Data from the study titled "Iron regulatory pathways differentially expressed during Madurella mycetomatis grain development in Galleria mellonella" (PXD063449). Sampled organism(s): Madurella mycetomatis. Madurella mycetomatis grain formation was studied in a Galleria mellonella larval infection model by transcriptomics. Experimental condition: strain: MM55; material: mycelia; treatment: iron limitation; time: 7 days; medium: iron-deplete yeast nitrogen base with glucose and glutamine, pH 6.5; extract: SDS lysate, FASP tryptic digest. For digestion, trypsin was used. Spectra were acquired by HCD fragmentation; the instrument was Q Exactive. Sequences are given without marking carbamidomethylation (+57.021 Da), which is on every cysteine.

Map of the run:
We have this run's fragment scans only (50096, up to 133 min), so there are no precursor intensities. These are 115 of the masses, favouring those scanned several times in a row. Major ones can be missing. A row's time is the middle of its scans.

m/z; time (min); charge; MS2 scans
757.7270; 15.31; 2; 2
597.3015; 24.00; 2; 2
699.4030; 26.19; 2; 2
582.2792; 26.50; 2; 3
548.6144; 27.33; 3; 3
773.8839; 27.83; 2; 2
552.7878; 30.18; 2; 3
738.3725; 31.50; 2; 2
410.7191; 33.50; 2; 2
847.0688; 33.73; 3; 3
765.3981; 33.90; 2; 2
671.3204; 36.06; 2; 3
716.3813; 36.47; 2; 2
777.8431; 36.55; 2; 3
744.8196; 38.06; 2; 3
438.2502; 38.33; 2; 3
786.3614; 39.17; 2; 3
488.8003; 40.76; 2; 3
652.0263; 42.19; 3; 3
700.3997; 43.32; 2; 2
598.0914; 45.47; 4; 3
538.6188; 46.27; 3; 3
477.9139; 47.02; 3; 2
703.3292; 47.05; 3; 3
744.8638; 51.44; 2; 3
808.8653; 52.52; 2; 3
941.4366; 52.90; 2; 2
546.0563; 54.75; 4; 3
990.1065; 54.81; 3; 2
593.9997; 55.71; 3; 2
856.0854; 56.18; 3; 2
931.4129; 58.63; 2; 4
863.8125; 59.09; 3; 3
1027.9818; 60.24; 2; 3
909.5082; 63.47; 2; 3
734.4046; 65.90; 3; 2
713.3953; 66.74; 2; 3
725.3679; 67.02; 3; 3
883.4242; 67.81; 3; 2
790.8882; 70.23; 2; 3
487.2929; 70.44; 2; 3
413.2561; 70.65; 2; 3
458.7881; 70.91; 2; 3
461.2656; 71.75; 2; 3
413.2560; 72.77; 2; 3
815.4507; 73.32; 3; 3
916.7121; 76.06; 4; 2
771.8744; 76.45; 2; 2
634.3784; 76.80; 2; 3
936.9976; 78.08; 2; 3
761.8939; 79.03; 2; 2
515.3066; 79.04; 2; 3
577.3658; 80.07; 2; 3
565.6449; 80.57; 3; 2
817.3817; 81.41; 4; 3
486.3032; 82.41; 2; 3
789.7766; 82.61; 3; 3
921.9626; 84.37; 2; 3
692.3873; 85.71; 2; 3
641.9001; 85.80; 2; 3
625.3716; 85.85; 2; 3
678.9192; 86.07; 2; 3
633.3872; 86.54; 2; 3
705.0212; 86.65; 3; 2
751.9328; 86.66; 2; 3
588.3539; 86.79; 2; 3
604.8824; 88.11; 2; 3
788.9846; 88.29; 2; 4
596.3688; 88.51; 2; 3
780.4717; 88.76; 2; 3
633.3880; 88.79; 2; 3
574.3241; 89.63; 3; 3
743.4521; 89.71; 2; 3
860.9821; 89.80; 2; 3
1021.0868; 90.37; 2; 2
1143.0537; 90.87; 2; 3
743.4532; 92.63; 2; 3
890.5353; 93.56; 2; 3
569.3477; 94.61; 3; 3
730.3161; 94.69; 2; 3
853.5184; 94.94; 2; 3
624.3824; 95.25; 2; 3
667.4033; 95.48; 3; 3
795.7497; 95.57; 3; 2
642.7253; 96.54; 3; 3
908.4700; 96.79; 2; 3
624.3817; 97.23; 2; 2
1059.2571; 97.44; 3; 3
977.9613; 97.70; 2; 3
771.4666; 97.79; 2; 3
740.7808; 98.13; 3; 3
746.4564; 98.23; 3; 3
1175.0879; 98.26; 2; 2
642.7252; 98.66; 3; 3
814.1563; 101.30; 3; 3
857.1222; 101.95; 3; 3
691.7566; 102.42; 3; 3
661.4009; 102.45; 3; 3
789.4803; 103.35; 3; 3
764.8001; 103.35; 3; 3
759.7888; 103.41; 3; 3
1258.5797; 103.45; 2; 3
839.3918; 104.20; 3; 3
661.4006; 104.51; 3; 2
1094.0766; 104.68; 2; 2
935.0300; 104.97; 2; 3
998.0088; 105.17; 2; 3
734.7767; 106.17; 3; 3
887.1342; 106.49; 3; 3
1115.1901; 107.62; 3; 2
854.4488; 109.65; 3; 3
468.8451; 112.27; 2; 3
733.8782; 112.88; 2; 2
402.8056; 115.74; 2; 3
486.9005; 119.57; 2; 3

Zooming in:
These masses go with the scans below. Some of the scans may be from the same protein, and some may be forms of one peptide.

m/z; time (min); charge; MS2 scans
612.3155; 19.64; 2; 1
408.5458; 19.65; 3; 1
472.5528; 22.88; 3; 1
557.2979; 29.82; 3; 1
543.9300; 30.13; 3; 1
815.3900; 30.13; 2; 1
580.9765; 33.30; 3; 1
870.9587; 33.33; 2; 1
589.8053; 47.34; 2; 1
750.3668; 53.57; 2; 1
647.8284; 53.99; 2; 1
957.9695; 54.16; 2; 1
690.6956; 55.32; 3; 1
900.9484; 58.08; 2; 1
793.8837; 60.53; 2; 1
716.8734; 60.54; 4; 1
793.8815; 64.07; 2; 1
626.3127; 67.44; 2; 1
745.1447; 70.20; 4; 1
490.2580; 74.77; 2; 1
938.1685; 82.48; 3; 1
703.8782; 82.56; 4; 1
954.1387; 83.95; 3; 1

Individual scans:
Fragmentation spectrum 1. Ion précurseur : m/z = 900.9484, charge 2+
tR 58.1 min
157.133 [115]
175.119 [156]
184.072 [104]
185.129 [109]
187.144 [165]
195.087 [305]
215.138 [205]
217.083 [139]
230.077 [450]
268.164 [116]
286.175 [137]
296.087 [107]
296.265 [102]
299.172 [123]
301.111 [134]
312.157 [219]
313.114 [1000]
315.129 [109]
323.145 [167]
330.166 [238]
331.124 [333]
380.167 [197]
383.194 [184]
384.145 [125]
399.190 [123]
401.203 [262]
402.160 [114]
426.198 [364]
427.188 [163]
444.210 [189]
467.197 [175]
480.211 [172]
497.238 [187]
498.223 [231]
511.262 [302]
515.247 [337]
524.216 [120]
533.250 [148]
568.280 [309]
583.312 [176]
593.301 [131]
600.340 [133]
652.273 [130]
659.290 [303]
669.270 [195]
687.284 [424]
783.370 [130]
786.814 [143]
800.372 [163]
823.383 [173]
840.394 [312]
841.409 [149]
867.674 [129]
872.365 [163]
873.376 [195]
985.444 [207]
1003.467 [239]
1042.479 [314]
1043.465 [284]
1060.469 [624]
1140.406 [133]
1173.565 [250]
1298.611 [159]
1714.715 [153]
Sequence: NDTLALIGYGSQGHGQGL [almost certain]
Explained peaks:
- y5, 511.26
- y6, 568.28
- y8, 783.37
- y9, 840.39
- y10, 1003.47
- y11, 1060.47
- y12, 1173.57
- b2, 230.08
- b3, 331.12
- b4, 444.21
- b5, 515.25
- y3-H2O, 299.17
- y10-H2O, 985.44
- y11-H2O, 1042.48
- y11-NH3, 1043.47
- b3-H2O, 313.11
- b4-H2O, 426.20
- b4-NH3, 427.19
- b5-H2O, 497.24
- b5-NH3, 498.22
- internal LA-CO, 157.13
- internal LA, 185.13
- internal TL-CO, 187.14
- internal GH, 195.09
- internal TL, 215.14
- internal DT, 217.08
- internal TLA-H2O, 268.16
- internal TLA, 286.18
- internal DTL-H2O, 312.16
- internal QGH, 323.15
- internal DTL, 330.17
- internal QGHG, 380.17
- internal DTLA, 401.20

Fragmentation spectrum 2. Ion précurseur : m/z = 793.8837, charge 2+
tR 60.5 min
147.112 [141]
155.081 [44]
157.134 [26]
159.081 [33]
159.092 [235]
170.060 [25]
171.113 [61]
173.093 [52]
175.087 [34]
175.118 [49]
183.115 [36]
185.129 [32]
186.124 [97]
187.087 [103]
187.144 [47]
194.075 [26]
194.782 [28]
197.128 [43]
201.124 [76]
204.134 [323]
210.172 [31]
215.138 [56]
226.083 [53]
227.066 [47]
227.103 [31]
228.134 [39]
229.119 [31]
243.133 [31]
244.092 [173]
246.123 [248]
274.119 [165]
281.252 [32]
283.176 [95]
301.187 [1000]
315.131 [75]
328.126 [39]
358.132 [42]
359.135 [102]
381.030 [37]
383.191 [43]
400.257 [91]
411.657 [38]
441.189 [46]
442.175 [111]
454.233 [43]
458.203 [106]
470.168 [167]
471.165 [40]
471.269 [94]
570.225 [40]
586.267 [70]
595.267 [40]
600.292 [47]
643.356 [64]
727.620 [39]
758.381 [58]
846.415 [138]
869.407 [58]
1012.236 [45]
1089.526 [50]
Sequence: SWQDAIQDGWVPGK [almost certain]
Explained peaks:
- y1, 147.11
- y2, 204.13
- y3, 301.19
- y4, 400.26
- y6, 643.36
- y7, 758.38
- b2, 274.12
- y2-H2O, 186.12
- y3-H2O, 283.18
- y8-NH3, 869.41
- b5-H2O, 570.23
- a2, 246.12
- internal PG, 155.08
- internal AI-CO, 157.13
- internal AI, 185.13
- internal VP, 197.13
- internal QD, 244.09
- internal QDA, 315.13
- internal DGW, 359.14
- internal DGWV, 458.20
- imm W, 159.09

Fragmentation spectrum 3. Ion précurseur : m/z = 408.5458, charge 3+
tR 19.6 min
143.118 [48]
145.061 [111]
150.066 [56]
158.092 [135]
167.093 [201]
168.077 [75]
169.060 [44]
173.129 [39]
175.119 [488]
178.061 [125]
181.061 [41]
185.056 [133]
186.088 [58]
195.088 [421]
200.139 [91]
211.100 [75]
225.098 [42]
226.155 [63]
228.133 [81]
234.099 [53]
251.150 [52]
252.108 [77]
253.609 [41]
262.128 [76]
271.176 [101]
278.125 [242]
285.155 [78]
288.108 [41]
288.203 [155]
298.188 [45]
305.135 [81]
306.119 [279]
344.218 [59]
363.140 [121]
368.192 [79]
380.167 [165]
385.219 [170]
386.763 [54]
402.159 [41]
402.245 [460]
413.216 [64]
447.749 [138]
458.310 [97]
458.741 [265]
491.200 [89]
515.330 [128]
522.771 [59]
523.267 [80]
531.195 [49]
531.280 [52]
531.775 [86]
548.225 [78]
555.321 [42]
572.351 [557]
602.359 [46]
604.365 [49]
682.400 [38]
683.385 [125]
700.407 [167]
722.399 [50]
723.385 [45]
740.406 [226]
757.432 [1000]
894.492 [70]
Sequence: GSQGHGQGLNLR [almost certain]
Explained peaks:
- y1, 175.12
- y2, 288.20
- y3, 402.25
- y4, 515.33
- y5, 572.35
- y6, 700.41
- y7, 757.43
- y8, 894.49
- y8^2, 447.75
- b2, 145.06
- y1-NH3, 158.09
- y2-NH3, 271.18
- y3-NH3, 385.22
- y5-NH3, 555.32
- y6-NH3, 683.39
- y7-NH3, 740.41
- y10-NH3^2, 531.78
- b5-H2O^2, 225.10
- b6-H2O^2, 253.61
- internal GH-CO, 167.09
- internal QG, 186.09
- internal GH, 195.09
- internal LN-CO, 200.14
- internal LN, 228.13
- internal GHG, 252.11
- internal GLN, 285.16
- internal QGHG, 380.17
- internal QGLN, 413.22

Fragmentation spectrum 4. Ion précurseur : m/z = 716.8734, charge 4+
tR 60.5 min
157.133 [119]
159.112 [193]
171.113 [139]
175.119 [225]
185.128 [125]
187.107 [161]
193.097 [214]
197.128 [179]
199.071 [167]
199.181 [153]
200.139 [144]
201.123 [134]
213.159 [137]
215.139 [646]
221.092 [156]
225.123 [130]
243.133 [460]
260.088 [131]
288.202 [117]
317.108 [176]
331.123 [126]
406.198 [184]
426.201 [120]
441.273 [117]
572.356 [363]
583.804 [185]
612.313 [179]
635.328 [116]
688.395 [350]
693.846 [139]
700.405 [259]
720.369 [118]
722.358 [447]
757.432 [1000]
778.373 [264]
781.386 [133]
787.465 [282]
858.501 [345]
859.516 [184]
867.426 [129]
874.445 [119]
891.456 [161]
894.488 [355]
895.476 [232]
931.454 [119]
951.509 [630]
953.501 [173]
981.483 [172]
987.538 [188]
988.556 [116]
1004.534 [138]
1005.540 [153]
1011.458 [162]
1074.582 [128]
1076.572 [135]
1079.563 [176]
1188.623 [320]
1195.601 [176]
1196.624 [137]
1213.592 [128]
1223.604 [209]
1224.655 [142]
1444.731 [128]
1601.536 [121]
Relative to scan 3, this peptide measures about 1640.85 Da heavier. Shared peaks include scan 3's y1, y2, y5, y6, y7 and y8.
Sequence: LEYFKNDTLALIGYGSQGHGQGLNLR [almost certain]
Explained peaks:
- y1, 175.12
- y2, 288.20
- y5, 572.36
- y6, 700.41
- y7, 757.43
- y8, 894.49
- y9, 951.51
- y10, 1079.56
- y11^2, 583.80
- y12, 1223.60
- y12^2, 612.31
- y13^2, 693.85
- y14^2, 722.36
- b2, 243.13
- b3, 406.20
- b8, 1011.46
- b10, 1195.60
- b2-H2O, 225.12
- b6-NH3, 778.37
- a2, 215.14
- internal LA-CO, 157.13
- internal IG, 171.11
- internal LA, 185.13
- internal GY-CO, 193.10
- internal GY, 221.09
- internal NDT, 331.12

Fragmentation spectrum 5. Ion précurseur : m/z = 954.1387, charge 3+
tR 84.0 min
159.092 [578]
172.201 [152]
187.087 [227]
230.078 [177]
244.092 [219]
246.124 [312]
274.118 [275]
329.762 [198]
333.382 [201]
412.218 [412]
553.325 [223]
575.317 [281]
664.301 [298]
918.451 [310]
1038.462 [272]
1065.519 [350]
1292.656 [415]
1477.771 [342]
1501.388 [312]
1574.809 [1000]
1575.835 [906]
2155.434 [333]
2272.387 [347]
Relative to scan 2, the neutral mass is about 1273.64 Da heavier. Shared peaks include scan 2's b2. Moved by the same mass: scan 2's y2 to 1477.77 (y13 here), y3 to 1574.81 (y14 here).
Sequence: SWQDAIQDGWVPGKNLFEVDEAISR [highly likely]
Explained peaks:
- y5, 575.32
- y8, 918.45
- y9, 1065.52
- y11, 1292.66
- y13, 1477.77
- y14, 1574.81
- b2, 274.12
- a2, 246.12
- internal QD, 244.09
- imm W, 159.09

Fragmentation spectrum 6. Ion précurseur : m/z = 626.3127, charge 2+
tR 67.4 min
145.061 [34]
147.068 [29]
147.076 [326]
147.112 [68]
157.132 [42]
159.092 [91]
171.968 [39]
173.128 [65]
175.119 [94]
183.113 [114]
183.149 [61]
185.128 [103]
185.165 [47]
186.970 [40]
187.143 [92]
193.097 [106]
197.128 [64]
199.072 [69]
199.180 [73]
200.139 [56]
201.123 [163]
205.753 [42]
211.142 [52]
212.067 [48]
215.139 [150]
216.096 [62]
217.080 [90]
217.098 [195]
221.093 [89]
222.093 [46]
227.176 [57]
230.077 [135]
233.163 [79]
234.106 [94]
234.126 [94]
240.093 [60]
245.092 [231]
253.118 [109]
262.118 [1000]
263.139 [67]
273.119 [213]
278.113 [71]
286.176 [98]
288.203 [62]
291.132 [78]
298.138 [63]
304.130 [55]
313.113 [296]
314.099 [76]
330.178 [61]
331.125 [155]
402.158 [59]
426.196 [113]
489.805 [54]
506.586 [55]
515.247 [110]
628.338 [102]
Against scan 1, the neutral mass is about 549.27 Da lighter. The peaks in common include that scan's b2, b3 and b5. Shifted by that mass: scan 1's y8 to 234.11 (y2 here).
Sequence: NDTLALIGYGSQ [almost certain]
Explained peaks:
- y1, 147.08
- y2, 234.11
- y3, 291.13
- b2, 230.08
- b3, 331.13
- b5, 515.25
- b6, 628.34
- y2-H2O, 216.10
- y2-NH3, 217.08
- y3-H2O, 273.12
- b2-H2O, 212.07
- b3-H2O, 313.11
- b3-NH3, 314.10
- b4-H2O, 426.20
- internal GYG, 278.11
- internal TLA, 286.18

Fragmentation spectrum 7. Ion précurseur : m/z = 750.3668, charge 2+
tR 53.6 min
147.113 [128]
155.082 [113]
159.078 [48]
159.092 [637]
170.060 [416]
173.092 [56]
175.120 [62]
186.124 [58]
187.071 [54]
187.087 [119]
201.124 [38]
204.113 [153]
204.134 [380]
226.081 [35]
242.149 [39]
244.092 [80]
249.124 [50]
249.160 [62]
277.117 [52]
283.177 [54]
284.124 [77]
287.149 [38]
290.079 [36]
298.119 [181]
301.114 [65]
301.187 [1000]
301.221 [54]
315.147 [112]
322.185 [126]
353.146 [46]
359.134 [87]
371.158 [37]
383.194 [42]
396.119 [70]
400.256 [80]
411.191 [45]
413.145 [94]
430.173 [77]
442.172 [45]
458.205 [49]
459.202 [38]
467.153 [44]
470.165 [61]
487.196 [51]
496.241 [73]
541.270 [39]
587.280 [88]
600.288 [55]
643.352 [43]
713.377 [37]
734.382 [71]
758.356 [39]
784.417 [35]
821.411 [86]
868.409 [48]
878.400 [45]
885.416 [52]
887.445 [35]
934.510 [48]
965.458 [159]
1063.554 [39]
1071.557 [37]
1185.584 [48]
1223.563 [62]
Compared with scan 2, this peptide measures about 87.03 Da lighter. Recurring here: scan 2's y1, y2, y3, y4 and y6.
Sequence: WQDAIQDGWVPGK [almost certain]
Explained peaks:
- y1, 147.11
- y2, 204.13
- y3, 301.19
- y4, 400.26
- y6, 643.35
- y6^2, 322.19
- y11, 1185.58
- b2, 315.15
- b3, 430.17
- y2-H2O, 186.12
- y3-H2O, 283.18
- b2-NH3, 298.12
- b3-NH3, 413.15
- a2, 287.15
- internal PG, 155.08
- internal DA-CO, 159.08
- internal DA, 187.07
- internal IQ, 242.15
- internal QD, 244.09
- internal QDG, 301.11
- internal DGW, 359.13
- internal DGWV, 458.21
- internal QDGW, 487.20
- imm W, 159.09

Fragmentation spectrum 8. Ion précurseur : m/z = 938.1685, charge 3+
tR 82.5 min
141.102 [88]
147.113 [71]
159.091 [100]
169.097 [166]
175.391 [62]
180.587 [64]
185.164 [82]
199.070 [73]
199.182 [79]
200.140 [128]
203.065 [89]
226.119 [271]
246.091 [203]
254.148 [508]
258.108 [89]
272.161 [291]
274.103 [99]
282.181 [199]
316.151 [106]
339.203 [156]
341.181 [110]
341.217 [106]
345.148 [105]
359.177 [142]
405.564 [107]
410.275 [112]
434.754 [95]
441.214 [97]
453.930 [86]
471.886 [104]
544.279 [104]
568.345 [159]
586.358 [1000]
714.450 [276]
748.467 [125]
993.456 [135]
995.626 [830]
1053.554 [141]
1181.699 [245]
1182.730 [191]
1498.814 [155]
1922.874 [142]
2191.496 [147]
Sequence: GTIVMNLLSDAAQSETWPAIKPQITK [highly likely]
Explained peaks:
- y1, 147.11
- y5, 586.36
- y6, 714.45
- y9, 995.63
- y10, 1181.70
- y13, 1498.81
- b3, 272.16
- y5-H2O, 568.35
- b3-H2O, 254.15
- internal PA-CO, 141.10
- internal PA, 169.10
- internal SD, 203.07
- internal PQ, 226.12
- internal MN, 246.09
- internal DAA, 258.11
- internal SDA, 274.10
- internal PAI, 282.18
- internal LSD, 316.15
- internal PQI, 339.20
- internal NLL, 341.22
- internal MNL, 359.18
- internal PAIK, 410.28
- imm W, 159.09

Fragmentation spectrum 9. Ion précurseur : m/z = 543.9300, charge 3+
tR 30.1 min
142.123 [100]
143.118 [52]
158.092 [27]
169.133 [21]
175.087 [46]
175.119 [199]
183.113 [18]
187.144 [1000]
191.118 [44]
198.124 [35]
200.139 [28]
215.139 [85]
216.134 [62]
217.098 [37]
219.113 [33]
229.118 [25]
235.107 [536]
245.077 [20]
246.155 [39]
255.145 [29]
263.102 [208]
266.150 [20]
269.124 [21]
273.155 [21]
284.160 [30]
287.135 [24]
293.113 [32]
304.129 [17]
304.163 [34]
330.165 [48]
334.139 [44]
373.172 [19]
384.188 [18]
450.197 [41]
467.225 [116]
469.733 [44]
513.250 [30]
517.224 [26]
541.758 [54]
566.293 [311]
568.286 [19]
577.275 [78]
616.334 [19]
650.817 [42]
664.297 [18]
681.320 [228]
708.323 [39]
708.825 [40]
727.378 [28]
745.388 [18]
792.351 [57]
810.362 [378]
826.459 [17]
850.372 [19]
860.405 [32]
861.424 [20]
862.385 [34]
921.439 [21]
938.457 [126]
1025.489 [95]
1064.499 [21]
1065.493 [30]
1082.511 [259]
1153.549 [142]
Sequence: TIDFAGSKEDVYER [almost certain]
Explained peaks:
- y1, 175.12
- y2, 304.16
- y3, 467.23
- y4, 566.29
- y5, 681.32
- y6, 810.36
- y7, 938.46
- y7^2, 469.73
- y8, 1025.49
- y8^2, 513.25
- y9, 1082.51
- y9^2, 541.76
- y10, 1153.55
- y10^2, 577.28
- y11^2, 650.82
- y12^2, 708.32
- b2, 215.14
- b3, 330.17
- b10, 1064.50
- y1-NH3, 158.09
- y2-NH3, 287.14
- y3-NH3, 450.20
- y5-NH3, 664.30
- y6-H2O, 792.35
- y7-NH3, 921.44
- y9-NH3, 1065.49
- a2, 187.14
- internal FA-CO, 191.12
- internal SK-H2O, 198.12
- internal SK, 216.13
- internal FA, 219.11
- internal ID, 229.12
- internal DF-CO, 235.11
- internal ED, 245.08
- internal GSK-H2O, 255.15
- internal DF, 263.10
- internal GSK, 273.16
- internal YE, 293.11
- internal DFA, 334.14
- internal KED, 373.17
- y12^2 iso1, 708.83

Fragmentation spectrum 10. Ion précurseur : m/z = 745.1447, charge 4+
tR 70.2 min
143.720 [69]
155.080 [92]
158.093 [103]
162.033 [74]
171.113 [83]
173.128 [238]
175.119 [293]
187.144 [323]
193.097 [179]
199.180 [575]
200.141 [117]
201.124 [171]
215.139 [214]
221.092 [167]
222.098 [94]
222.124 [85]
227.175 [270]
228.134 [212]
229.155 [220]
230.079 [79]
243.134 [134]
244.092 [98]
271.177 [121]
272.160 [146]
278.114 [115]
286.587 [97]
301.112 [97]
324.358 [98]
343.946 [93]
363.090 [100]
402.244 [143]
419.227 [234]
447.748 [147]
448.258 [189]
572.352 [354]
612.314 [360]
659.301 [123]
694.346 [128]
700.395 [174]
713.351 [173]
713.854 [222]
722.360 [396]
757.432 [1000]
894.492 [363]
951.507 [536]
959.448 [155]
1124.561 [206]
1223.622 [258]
Relative to scan 4, this peptide measures about 113.09 Da heavier. Recurring here: scan 4's y1, y5, y7, y8, y9, y12, y12^2 and y14^2. Moved by the same mass: that scan's b8 to 1124.56 (b9 here).
Sequence: LLEYFKNDTLALIGYGSQGHGQGLNLR [highly likely]
Explained peaks:
- y1, 175.12
- y3, 402.24
- y5, 572.35
- y7, 757.43
- y8, 894.49
- y8^2, 447.75
- y9, 951.51
- y12, 1223.62
- y12^2, 612.31
- y14^2, 722.36
- b2, 227.18
- b9, 1124.56
- y1-NH3, 158.09
- y2-NH3, 271.18
- y14-H2O^2, 713.35
- a2, 199.18
- internal IG, 171.11
- internal TL-CO, 187.14
- internal GY-CO, 193.10
- internal LN-CO, 200.14
- internal TL, 215.14
- internal GY, 221.09
- internal LN, 228.13
- internal ND, 230.08
- internal LE, 243.13
- internal GYG, 278.11
- y14-H2O^2 iso1, 713.85

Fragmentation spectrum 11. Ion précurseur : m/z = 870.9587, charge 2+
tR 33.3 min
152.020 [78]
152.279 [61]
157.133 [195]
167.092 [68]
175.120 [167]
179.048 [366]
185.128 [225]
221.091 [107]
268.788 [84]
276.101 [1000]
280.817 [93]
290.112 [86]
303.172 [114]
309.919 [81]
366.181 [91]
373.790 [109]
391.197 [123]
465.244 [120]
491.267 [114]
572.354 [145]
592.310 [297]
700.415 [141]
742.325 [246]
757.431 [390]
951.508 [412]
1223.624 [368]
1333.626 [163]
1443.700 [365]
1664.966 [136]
Relative to scan 3, this peptide measures about 517.29 Da heavier. The peaks in common include scan 3's y1, y5, y6 and y7.
Sequence: ALIGYGSQGHGQGLNLR [almost certain]
Explained peaks:
- y1, 175.12
- y5, 572.35
- y6, 700.42
- y7, 757.43
- y9, 951.51
- y12, 1223.62
- y14, 1443.70
- b2, 185.13
- a2, 157.13
- internal GY, 221.09
- internal IGYG, 391.20

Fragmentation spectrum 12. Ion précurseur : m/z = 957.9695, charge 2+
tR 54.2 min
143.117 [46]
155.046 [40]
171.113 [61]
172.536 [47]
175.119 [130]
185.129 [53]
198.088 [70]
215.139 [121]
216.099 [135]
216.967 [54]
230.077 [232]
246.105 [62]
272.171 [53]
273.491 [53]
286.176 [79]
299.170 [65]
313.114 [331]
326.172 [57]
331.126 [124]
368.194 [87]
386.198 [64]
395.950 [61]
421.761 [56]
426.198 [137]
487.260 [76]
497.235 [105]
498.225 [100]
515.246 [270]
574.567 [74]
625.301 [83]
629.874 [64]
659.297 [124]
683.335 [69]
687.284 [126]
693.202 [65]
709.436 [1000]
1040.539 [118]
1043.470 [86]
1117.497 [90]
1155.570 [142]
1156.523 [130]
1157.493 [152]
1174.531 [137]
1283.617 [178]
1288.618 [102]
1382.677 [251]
Relative to scan 1, this peptide measures about 114.04 Da heavier. Shared peaks include scan 1's b2, b3 and b5. Moved by the same mass: scan 1's y5 to 625.30 (y6 here), y10 to 1117.50 (y11 here), y11 to 1174.53 (y12 here).
Sequence: NDTLALIGYGSQGHGQGLN [highly likely]
Explained peaks:
- y6, 625.30
- y11, 1117.50
- y12, 1174.53
- b2, 230.08
- b3, 331.13
- b5, 515.25
- y12-H2O, 1156.52
- y12-NH3, 1157.49
- y14-H2O, 1382.68
- b3-H2O, 313.11
- b4-H2O, 426.20
- b5-H2O, 497.24
- b5-NH3, 498.23
- internal TLA, 286.18
- internal QGL, 299.17

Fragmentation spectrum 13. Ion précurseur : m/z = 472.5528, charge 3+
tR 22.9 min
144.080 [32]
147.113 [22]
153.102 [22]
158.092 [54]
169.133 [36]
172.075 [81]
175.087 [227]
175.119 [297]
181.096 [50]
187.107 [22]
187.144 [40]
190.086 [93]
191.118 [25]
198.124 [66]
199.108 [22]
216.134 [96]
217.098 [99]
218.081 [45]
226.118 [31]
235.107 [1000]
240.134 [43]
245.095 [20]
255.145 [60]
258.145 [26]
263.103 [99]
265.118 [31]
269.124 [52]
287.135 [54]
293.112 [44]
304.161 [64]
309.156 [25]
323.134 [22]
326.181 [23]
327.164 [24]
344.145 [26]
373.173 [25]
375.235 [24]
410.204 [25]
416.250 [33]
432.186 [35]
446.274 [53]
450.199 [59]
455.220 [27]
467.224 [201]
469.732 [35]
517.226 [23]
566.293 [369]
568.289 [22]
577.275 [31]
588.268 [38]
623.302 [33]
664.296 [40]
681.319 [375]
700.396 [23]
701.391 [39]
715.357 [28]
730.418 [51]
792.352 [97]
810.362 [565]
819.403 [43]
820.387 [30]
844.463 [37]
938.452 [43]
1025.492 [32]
Against scan 9, the neutral mass is about 214.13 Da lighter. The peaks in common include scan 9's y3, y4, y5, y6, y7, y7^2, y8 and y10^2.
Sequence: DFAGSKEDVYER [almost certain]
Explained peaks:
- y1, 175.12
- y2, 304.16
- y3, 467.22
- y4, 566.29
- y5, 681.32
- y6, 810.36
- y7, 938.45
- y7^2, 469.73
- y8, 1025.49
- y10^2, 577.28
- b2, 263.10
- y1-NH3, 158.09
- y2-NH3, 287.14
- y3-NH3, 450.20
- y5-NH3, 664.30
- y6-H2O, 792.35
- b2-H2O, 245.10
- a2, 235.11
- internal SK-H2O, 198.12
- internal SK, 216.13
- internal KE-H2O, 240.13
- internal KE, 258.15
- internal YE-CO, 265.12
- internal YE, 293.11
- internal EDV, 344.15
- internal KED, 373.17

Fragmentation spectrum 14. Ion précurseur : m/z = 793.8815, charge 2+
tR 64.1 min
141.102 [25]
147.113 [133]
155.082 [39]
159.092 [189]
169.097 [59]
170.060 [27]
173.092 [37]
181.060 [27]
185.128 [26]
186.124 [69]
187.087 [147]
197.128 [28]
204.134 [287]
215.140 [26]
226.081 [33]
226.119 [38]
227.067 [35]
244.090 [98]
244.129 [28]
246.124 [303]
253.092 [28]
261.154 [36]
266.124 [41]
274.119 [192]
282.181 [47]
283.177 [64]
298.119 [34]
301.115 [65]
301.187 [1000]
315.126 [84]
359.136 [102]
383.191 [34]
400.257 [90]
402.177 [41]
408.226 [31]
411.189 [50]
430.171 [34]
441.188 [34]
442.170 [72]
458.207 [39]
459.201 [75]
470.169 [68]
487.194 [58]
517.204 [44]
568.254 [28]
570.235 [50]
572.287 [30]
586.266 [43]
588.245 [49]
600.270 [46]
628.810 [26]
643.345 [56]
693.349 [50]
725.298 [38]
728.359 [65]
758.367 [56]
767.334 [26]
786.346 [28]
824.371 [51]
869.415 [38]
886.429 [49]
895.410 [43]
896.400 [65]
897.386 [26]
The same precursor as scan 2, but 4 min later. Shared peaks include scan 2's b2, y1, y2, y3 and y4.
Sequence: SWQDAIQDGWVPGK [almost certain]
Explained peaks:
- y1, 147.11
- y2, 204.13
- y3, 301.19
- y4, 400.26
- b2, 274.12
- b3, 402.18
- b4, 517.20
- b5, 588.25
- y2-H2O, 186.12
- y3-H2O, 283.18
- y8-NH3, 869.42
- b5-H2O, 570.24
- a2, 246.12
- internal PG, 155.08
- internal AI, 185.13
- internal VP, 197.13
- internal QDG, 301.12
- internal DGW, 359.14
- internal WQD, 430.17
- internal QDGW, 487.19
- imm W, 159.09

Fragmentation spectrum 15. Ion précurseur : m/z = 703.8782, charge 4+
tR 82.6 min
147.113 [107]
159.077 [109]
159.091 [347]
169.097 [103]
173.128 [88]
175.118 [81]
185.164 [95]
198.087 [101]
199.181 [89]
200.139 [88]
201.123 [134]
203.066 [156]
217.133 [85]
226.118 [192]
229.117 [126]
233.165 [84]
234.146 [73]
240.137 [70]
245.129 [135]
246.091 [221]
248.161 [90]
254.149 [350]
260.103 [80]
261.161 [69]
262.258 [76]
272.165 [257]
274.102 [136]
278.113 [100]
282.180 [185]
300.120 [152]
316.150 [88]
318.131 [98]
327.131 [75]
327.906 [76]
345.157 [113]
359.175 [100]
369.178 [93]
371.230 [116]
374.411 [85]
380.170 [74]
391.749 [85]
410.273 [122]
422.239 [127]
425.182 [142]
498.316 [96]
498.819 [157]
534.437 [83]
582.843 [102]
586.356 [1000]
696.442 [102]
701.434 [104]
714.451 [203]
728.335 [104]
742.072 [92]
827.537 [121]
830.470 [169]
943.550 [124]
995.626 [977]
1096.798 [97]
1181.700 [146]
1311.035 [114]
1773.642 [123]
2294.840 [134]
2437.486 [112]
The same neutral mass as scan 8, in a different charge state and at about the same time. Shared peaks include scan 8's y1, y5, y6, y9 and y10.
Sequence: GTIVMNLLSDAAQSETWPAIKPQITK [highly likely]
Explained peaks:
- y1, 147.11
- y2, 248.16
- y5, 586.36
- y6, 714.45
- y7, 827.54
- y9, 995.63
- y9^2, 498.32
- y10, 1181.70
- b2, 159.08
- b4, 371.23
- y6-H2O, 696.44
- y10-NH3^2, 582.84
- b3-H2O, 254.15
- internal PA, 169.10
- internal LS-CO, 173.13
- internal LS, 201.12
- internal SD, 203.07
- internal PQ, 226.12
- internal MN, 246.09
- internal SDA, 274.10
- internal PAI, 282.18
- internal SET-H2O, 300.12
- internal LSD, 316.15
- internal SET, 318.13
- internal VMN, 345.16
- internal MNL, 359.18
- imm W, 159.09

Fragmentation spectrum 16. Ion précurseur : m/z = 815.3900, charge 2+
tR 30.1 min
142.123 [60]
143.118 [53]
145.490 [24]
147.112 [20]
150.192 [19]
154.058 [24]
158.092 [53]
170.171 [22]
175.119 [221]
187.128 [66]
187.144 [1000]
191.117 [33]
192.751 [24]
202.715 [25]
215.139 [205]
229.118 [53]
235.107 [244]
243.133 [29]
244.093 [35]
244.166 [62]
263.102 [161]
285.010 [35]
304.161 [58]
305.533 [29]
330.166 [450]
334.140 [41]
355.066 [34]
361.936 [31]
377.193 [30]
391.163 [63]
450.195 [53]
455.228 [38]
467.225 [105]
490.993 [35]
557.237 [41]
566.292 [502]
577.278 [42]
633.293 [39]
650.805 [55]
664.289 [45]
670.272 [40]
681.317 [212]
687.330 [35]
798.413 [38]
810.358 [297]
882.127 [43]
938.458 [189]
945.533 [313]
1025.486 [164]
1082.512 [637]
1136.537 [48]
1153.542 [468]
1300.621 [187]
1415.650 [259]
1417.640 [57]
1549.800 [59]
Same neutral mass as scan 9, in a different charge state and at about the same time. The peaks in common include scan 9's y5, y6, y7, y8, y9, y10, y10^2 and y11^2.
Sequence: TIDFAGSKEDVYER [almost certain]
Explained peaks:
- y1, 175.12
- y2, 304.16
- y3, 467.23
- y4, 566.29
- y5, 681.32
- y6, 810.36
- y7, 938.46
- y8, 1025.49
- y9, 1082.51
- y10, 1153.54
- y10^2, 577.28
- y11, 1300.62
- y11^2, 650.81
- y12, 1415.65
- b2, 215.14
- b3, 330.17
- y1-NH3, 158.09
- y3-NH3, 450.20
- y5-NH3, 664.29
- a2, 187.14
- internal ID, 229.12
- internal DF-CO, 235.11
- internal DF, 263.10
- internal DFA, 334.14
- internal DFAG, 391.16

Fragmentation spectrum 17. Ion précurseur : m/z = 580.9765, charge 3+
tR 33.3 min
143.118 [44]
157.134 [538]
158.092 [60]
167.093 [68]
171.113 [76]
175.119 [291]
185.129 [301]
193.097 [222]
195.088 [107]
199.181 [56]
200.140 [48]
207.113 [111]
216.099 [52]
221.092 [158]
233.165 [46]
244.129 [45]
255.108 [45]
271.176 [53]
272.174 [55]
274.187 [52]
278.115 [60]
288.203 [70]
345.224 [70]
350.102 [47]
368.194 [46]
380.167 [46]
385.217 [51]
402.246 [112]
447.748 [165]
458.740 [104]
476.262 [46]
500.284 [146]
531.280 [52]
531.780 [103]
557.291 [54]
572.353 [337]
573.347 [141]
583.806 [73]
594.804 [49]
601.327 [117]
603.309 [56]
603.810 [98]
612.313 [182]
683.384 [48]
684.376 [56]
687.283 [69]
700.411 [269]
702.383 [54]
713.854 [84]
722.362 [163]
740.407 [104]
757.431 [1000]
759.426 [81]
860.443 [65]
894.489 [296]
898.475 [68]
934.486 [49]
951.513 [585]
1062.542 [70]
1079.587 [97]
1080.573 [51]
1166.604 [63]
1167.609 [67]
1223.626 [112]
The same neutral mass as scan 11, at another charge and at about the same time. Shared peaks include scan 11's b2, y1, y5, y6, y7, y9 and y12.
Sequence: ALIGYGSQGHGQGLNLR [almost certain]
Explained peaks:
- y1, 175.12
- y2, 288.20
- y3, 402.25
- y5, 572.35
- y6, 700.41
- y7, 757.43
- y8, 894.49
- y8^2, 447.75
- y9, 951.51
- y9^2, 476.26
- y11, 1166.60
- y11^2, 583.81
- y12, 1223.63
- y12^2, 612.31
- y14^2, 722.36
- b2, 185.13
- y1-NH3, 158.09
- y2-NH3, 271.18
- y3-NH3, 385.22
- y6-NH3, 683.38
- y7-NH3, 740.41
- y9-NH3, 934.49
- y10-NH3, 1062.54
- y10-NH3^2, 531.78
- y12-H2O^2, 603.31
- b5-H2O, 500.28
- a2, 157.13
- internal IG-CO, 143.12
- internal GH-CO, 167.09
- internal IG, 171.11
- internal GY-CO, 193.10
- internal GH, 195.09
- internal SQ, 216.10
- internal GY, 221.09
- internal GYG, 278.12
- internal QGHG, 380.17
- y11 iso1, 1167.61

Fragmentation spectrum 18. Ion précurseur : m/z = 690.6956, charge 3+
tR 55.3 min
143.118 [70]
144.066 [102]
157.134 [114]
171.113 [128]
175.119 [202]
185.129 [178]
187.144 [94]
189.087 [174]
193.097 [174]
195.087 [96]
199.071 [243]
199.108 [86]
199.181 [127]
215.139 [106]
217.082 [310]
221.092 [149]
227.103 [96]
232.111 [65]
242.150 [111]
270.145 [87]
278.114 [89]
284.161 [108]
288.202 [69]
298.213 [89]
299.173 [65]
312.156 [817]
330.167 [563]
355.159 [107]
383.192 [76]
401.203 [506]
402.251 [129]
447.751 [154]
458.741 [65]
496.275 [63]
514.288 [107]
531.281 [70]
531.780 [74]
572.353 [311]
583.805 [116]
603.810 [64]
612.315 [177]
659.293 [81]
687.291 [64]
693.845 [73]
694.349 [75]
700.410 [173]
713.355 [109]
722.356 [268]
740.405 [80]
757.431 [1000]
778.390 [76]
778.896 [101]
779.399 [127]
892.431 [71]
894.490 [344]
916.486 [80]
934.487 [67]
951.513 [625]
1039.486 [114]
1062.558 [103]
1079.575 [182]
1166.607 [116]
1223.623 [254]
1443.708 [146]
Relative to scan 17, this peptide measures about 329.16 Da heavier. Shared peaks include scan 17's y8, y8^2, y9, y11, y11^2, y12, y12^2 and y14^2. Moved by the same mass: scan 17's b2 to 514.29 (b5 here).
Sequence: DTLALIGYGSQGHGQGLNLR [almost certain]
Explained peaks:
- y1, 175.12
- y2, 288.20
- y3, 402.25
- y5, 572.35
- y6, 700.41
- y7, 757.43
- y8, 894.49
- y8^2, 447.75
- y9, 951.51
- y10, 1079.58
- y11, 1166.61
- y11^2, 583.81
- y12, 1223.62
- y12^2, 612.32
- y13^2, 693.85
- y14, 1443.71
- y14^2, 722.36
- y15^2, 778.90
- b2, 217.08
- b3, 330.17
- b4, 401.20
- b5, 514.29
- y7-NH3, 740.41
- y9-NH3, 934.49
- y10-NH3^2, 531.78
- y12-NH3^2, 603.81
- y14-H2O^2, 713.36
- b2-H2O, 199.07
- b3-H2O, 312.16
- b4-H2O, 383.19
- b5-H2O, 496.28
- a2, 189.09
- internal IG-CO, 143.12
- internal LA-CO, 157.13
- internal IG, 171.11
- internal LA, 185.13
- internal TL-CO, 187.14
- internal GY-CO, 193.10
- internal GH, 195.09
- internal TL, 215.14
- internal GY, 221.09
- internal GYG, 278.11
- internal LAL, 298.21
- internal QGL, 299.17
- y13^2 iso1, 694.35
- y15^2 iso1, 779.40

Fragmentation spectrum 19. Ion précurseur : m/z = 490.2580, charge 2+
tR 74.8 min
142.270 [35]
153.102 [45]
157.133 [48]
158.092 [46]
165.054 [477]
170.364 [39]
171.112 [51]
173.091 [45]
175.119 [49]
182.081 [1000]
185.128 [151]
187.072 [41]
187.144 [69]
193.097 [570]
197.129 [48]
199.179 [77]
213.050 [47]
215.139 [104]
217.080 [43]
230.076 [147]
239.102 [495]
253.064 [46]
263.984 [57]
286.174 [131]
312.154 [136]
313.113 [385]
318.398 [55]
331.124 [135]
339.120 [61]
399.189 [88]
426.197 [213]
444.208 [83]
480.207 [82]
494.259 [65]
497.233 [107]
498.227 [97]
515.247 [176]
Relative to scan 6, this peptide measures about 272.11 Da lighter. The peaks in common include that scan's b2, b3 and b5.
Sequence: NDTLALIGY [almost certain]
Explained peaks:
- y1, 182.08
- y2, 239.10
- b2, 230.08
- b3, 331.12
- b4, 444.21
- b5, 515.25
- b2-NH3, 213.05
- b3-H2O, 313.11
- b4-H2O, 426.20
- b5-H2O, 497.23
- internal LA-CO, 157.13
- internal IG, 171.11
- internal LA, 185.13
- internal TL-CO, 187.14
- internal TL-H2O, 197.13
- internal TL, 215.14
- internal DT, 217.08
- internal TLA, 286.17

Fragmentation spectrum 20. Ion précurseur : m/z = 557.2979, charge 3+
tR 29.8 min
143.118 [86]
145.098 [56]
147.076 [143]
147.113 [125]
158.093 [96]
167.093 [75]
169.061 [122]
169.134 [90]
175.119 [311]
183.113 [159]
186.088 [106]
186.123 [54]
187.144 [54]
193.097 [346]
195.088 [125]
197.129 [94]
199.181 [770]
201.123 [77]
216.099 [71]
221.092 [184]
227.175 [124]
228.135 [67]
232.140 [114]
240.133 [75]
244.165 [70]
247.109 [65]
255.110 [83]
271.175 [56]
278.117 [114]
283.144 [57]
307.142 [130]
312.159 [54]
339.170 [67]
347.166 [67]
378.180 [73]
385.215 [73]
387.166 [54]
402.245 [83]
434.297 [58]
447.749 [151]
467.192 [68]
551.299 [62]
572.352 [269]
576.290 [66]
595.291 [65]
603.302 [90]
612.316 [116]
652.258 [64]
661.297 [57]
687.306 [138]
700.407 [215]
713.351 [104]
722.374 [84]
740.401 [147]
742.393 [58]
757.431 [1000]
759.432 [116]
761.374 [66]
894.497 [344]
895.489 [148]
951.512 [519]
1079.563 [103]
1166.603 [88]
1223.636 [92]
Against scan 11, the neutral mass is about 71.03 Da lighter. The peaks in common include scan 11's y1, y5, y6, y7 and y9.
Sequence: LIGYGSQGHGQGLNLR [almost certain]
Explained peaks:
- y1, 175.12
- y3, 402.25
- y5, 572.35
- y6, 700.41
- y7, 757.43
- y8, 894.50
- y8^2, 447.75
- y9, 951.51
- y10, 1079.56
- y11, 1166.60
- y12^2, 612.32
- b2, 227.18
- y1-NH3, 158.09
- y2-NH3, 271.18
- y7-NH3, 740.40
- y14-H2O^2, 713.35
- a2, 199.18
- precursor-H2O^3, 551.30
- internal GH-CO, 167.09
- internal QG, 186.09
- internal GY-CO, 193.10
- internal GH, 195.09
- internal SQ, 216.10
- internal GY, 221.09
- internal LN, 228.14

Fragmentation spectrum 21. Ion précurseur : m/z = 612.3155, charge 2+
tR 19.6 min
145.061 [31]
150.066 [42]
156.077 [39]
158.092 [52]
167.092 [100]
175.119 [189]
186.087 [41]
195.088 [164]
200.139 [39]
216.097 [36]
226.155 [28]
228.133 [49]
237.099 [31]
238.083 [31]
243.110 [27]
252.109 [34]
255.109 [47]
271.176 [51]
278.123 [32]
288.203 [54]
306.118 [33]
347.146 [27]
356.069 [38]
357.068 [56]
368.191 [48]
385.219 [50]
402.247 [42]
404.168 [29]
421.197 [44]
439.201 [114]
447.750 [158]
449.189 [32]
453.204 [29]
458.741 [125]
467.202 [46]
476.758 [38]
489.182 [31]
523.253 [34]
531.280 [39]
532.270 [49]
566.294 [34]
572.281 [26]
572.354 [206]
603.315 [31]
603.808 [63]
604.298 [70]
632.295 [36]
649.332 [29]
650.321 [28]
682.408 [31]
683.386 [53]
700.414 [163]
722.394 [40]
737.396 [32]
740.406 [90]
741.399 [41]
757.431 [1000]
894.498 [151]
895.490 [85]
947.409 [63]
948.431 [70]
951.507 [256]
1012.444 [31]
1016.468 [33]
Same neutral mass as scan 3, at another charge and at about the same time. Shared peaks include scan 3's y1, y2, y3, y5, y6, y7, y8 and y8^2.
Sequence: GSQGHGQGLNLR [almost certain]
Explained peaks:
- y1, 175.12
- y2, 288.20
- y3, 402.25
- y5, 572.35
- y6, 700.41
- y7, 757.43
- y8, 894.50
- y8^2, 447.75
- y9, 951.51
- b2, 145.06
- b5, 467.20
- y1-NH3, 158.09
- y2-NH3, 271.18
- y3-NH3, 385.22
- y6-NH3, 683.39
- y7-NH3, 740.41
- b3-H2O, 255.11
- b5-H2O, 449.19
- precursor-H2O^2, 603.32
- precursor-NH3^2, 603.81
- internal GH-CO, 167.09
- internal QG, 186.09
- internal GH, 195.09
- internal LN-CO, 200.14
- internal SQ, 216.10
- internal LN, 228.13
- internal GQG, 243.11
- internal GHG, 252.11

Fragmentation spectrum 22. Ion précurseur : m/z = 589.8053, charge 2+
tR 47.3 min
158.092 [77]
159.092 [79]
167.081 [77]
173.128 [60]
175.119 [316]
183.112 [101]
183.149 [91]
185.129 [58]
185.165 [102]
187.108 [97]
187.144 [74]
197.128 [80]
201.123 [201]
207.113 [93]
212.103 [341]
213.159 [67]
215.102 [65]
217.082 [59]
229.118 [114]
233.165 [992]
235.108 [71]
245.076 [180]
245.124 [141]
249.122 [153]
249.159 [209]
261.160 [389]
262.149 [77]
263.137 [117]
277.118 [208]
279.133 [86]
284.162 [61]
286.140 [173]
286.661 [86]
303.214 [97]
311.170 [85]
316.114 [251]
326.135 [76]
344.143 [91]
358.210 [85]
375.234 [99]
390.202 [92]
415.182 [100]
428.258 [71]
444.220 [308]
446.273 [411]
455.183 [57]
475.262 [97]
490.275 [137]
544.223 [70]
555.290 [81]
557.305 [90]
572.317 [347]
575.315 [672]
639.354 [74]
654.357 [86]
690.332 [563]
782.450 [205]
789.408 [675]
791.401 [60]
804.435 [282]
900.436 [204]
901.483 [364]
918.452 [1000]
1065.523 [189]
Relative to scan 5, the neutral mass is about 1681.80 Da lighter. Shared peaks include scan 5's y5, y8 and y9.
Sequence: LFEVDEAISR [almost certain]
Explained peaks:
- y1, 175.12
- y2, 262.15
- y3, 375.23
- y4, 446.27
- y5, 575.32
- y7, 789.41
- y8, 918.45
- y9, 1065.52
- b2, 261.16
- b3, 390.20
- y1-NH3, 158.09
- y2-NH3, 245.12
- y3-NH3, 358.21
- y4-H2O, 428.26
- y5-H2O, 557.31
- y8-H2O, 900.44
- a2, 233.17
- internal IS-CO, 173.13
- internal IS-H2O, 183.11
- internal AI, 185.13
- internal VD-CO, 187.11
- internal IS, 201.12
- internal VD, 215.10
- internal DE-CO, 217.08
- internal EV, 229.12
- internal DE, 245.08
- internal FE-CO, 249.12
- internal FE, 277.12
- internal DEA, 316.11
- internal EVD-H2O, 326.14
- internal EVD, 344.14
- internal VDEA, 415.18

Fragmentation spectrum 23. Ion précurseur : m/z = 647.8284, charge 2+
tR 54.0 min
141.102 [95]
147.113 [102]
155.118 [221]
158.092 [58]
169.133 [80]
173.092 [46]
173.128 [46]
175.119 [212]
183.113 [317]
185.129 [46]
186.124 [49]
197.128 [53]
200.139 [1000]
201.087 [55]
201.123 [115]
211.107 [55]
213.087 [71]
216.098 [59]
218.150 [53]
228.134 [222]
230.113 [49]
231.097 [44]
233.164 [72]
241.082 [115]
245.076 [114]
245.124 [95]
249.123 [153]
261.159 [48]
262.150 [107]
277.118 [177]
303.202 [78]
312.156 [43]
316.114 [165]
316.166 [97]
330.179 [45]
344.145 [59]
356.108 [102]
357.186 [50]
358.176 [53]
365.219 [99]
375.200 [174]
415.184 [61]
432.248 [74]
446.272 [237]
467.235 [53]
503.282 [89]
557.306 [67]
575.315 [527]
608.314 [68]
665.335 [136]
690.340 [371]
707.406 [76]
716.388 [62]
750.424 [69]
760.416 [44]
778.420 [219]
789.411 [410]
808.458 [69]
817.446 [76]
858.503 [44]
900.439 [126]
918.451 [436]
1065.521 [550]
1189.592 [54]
Sequence: NLFEVDEAISR via the M+2 peak [almost certain]
Explained peaks:
- y1, 175.12
- y2, 262.15
- y4, 446.27
- y5, 575.32
- y6, 690.34
- y7, 789.41
- y8, 918.45
- y9, 1065.52
- b2, 228.13
- b3, 375.20
- y1-NH3, 158.09
- y2-NH3, 245.12
- y5-H2O, 557.31
- y8-H2O, 900.44
- b2-NH3, 211.11
- b3-NH3, 358.18
- a2, 200.14
- internal EA-CO, 173.09
- internal IS-CO, 173.13
- internal IS-H2O, 183.11
- internal AI, 185.13
- internal EA, 201.09
- internal IS, 201.12
- internal LF-CO, 233.16
- internal DE, 245.08
- internal FE-CO, 249.12
- internal LF, 261.16
- internal FE, 277.12
- internal DEA, 316.11
- internal EVD, 344.15
- internal VDEA, 415.18

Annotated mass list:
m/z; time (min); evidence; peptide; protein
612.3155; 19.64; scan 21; GSQGHGQGLNLR; Ketol-acid reductoisomerase, mitochondrial (A0A175WE38)
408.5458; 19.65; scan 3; GSQGHGQGLNLR; Ketol-acid reductoisomerase, mitochondrial (A0A175WE38)
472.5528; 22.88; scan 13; DFAGSKEDVYER; Ketol-acid reductoisomerase, mitochondrial (A0A175WE38)
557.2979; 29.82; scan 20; LIGYGSQGHGQGLNLR; Ketol-acid reductoisomerase, mitochondrial (A0A175WE38)
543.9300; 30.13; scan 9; TIDFAGSKEDVYER; Ketol-acid reductoisomerase, mitochondrial (A0A175WE38)
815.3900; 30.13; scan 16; TIDFAGSKEDVYER; Ketol-acid reductoisomerase, mitochondrial (A0A175WE38)
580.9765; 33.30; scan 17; ALIGYGSQGHGQGLNLR; Ketol-acid reductoisomerase, mitochondrial (A0A175WE38)
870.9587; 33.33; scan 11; ALIGYGSQGHGQGLNLR; Ketol-acid reductoisomerase, mitochondrial (A0A175WE38)
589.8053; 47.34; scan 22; LFEVDEAISR; Ketol-acid reductoisomerase, mitochondrial (A0A175WE38)
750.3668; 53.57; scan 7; WQDAIQDGWVPGK; Ketol-acid reductoisomerase, mitochondrial (A0A175WE38)
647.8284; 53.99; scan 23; NLFEVDEAISR via the M+2 peak; Ketol-acid reductoisomerase, mitochondrial (A0A175WE38)
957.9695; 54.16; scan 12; NDTLALIGYGSQGHGQGLN; Ketol-acid reductoisomerase, mitochondrial (A0A175WE38)
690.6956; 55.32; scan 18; DTLALIGYGSQGHGQGLNLR; Ketol-acid reductoisomerase, mitochondrial (A0A175WE38)
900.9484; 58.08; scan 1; NDTLALIGYGSQGHGQGL; Ketol-acid reductoisomerase, mitochondrial (A0A175WE38)
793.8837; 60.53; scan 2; SWQDAIQDGWVPGK; Ketol-acid reductoisomerase, mitochondrial (A0A175WE38)
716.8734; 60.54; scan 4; LEYFKNDTLALIGYGSQGHGQGLNLR; Ketol-acid reductoisomerase, mitochondrial (A0A175WE38)
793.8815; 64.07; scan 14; SWQDAIQDGWVPGK; Ketol-acid reductoisomerase, mitochondrial (A0A175WE38)
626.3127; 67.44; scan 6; NDTLALIGYGSQ; Ketol-acid reductoisomerase, mitochondrial (A0A175WE38)
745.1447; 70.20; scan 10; LLEYFKNDTLALIGYGSQGHGQGLNLR; Ketol-acid reductoisomerase, mitochondrial (A0A175WE38)
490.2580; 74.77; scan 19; NDTLALIGY; Ketol-acid reductoisomerase, mitochondrial (A0A175WE38)
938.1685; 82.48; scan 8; GTIVMNLLSDAAQSETWPAIKPQITK; Ketol-acid reductoisomerase, mitochondrial (A0A175WE38)
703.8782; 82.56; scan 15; GTIVMNLLSDAAQSETWPAIKPQITK; Ketol-acid reductoisomerase, mitochondrial (A0A175WE38)
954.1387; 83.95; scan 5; SWQDAIQDGWVPGKNLFEVDEAISR; Ketol-acid reductoisomerase, mitochondrial (A0A175WE38)

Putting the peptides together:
- Scans 1, 2, 3, 4, 5, 6, 7, 8, 9, 10, 11, 12, 13, 14, 15, 16, 17, 18, 19, 20, 21, 22 and 23: 18 peptides of Ketol-acid reductoisomerase, mitochondrial (MMYC01_202957, A0A175WE38). These scans cover residues 60-73, 81-107 and 123-173 of its 406 residues.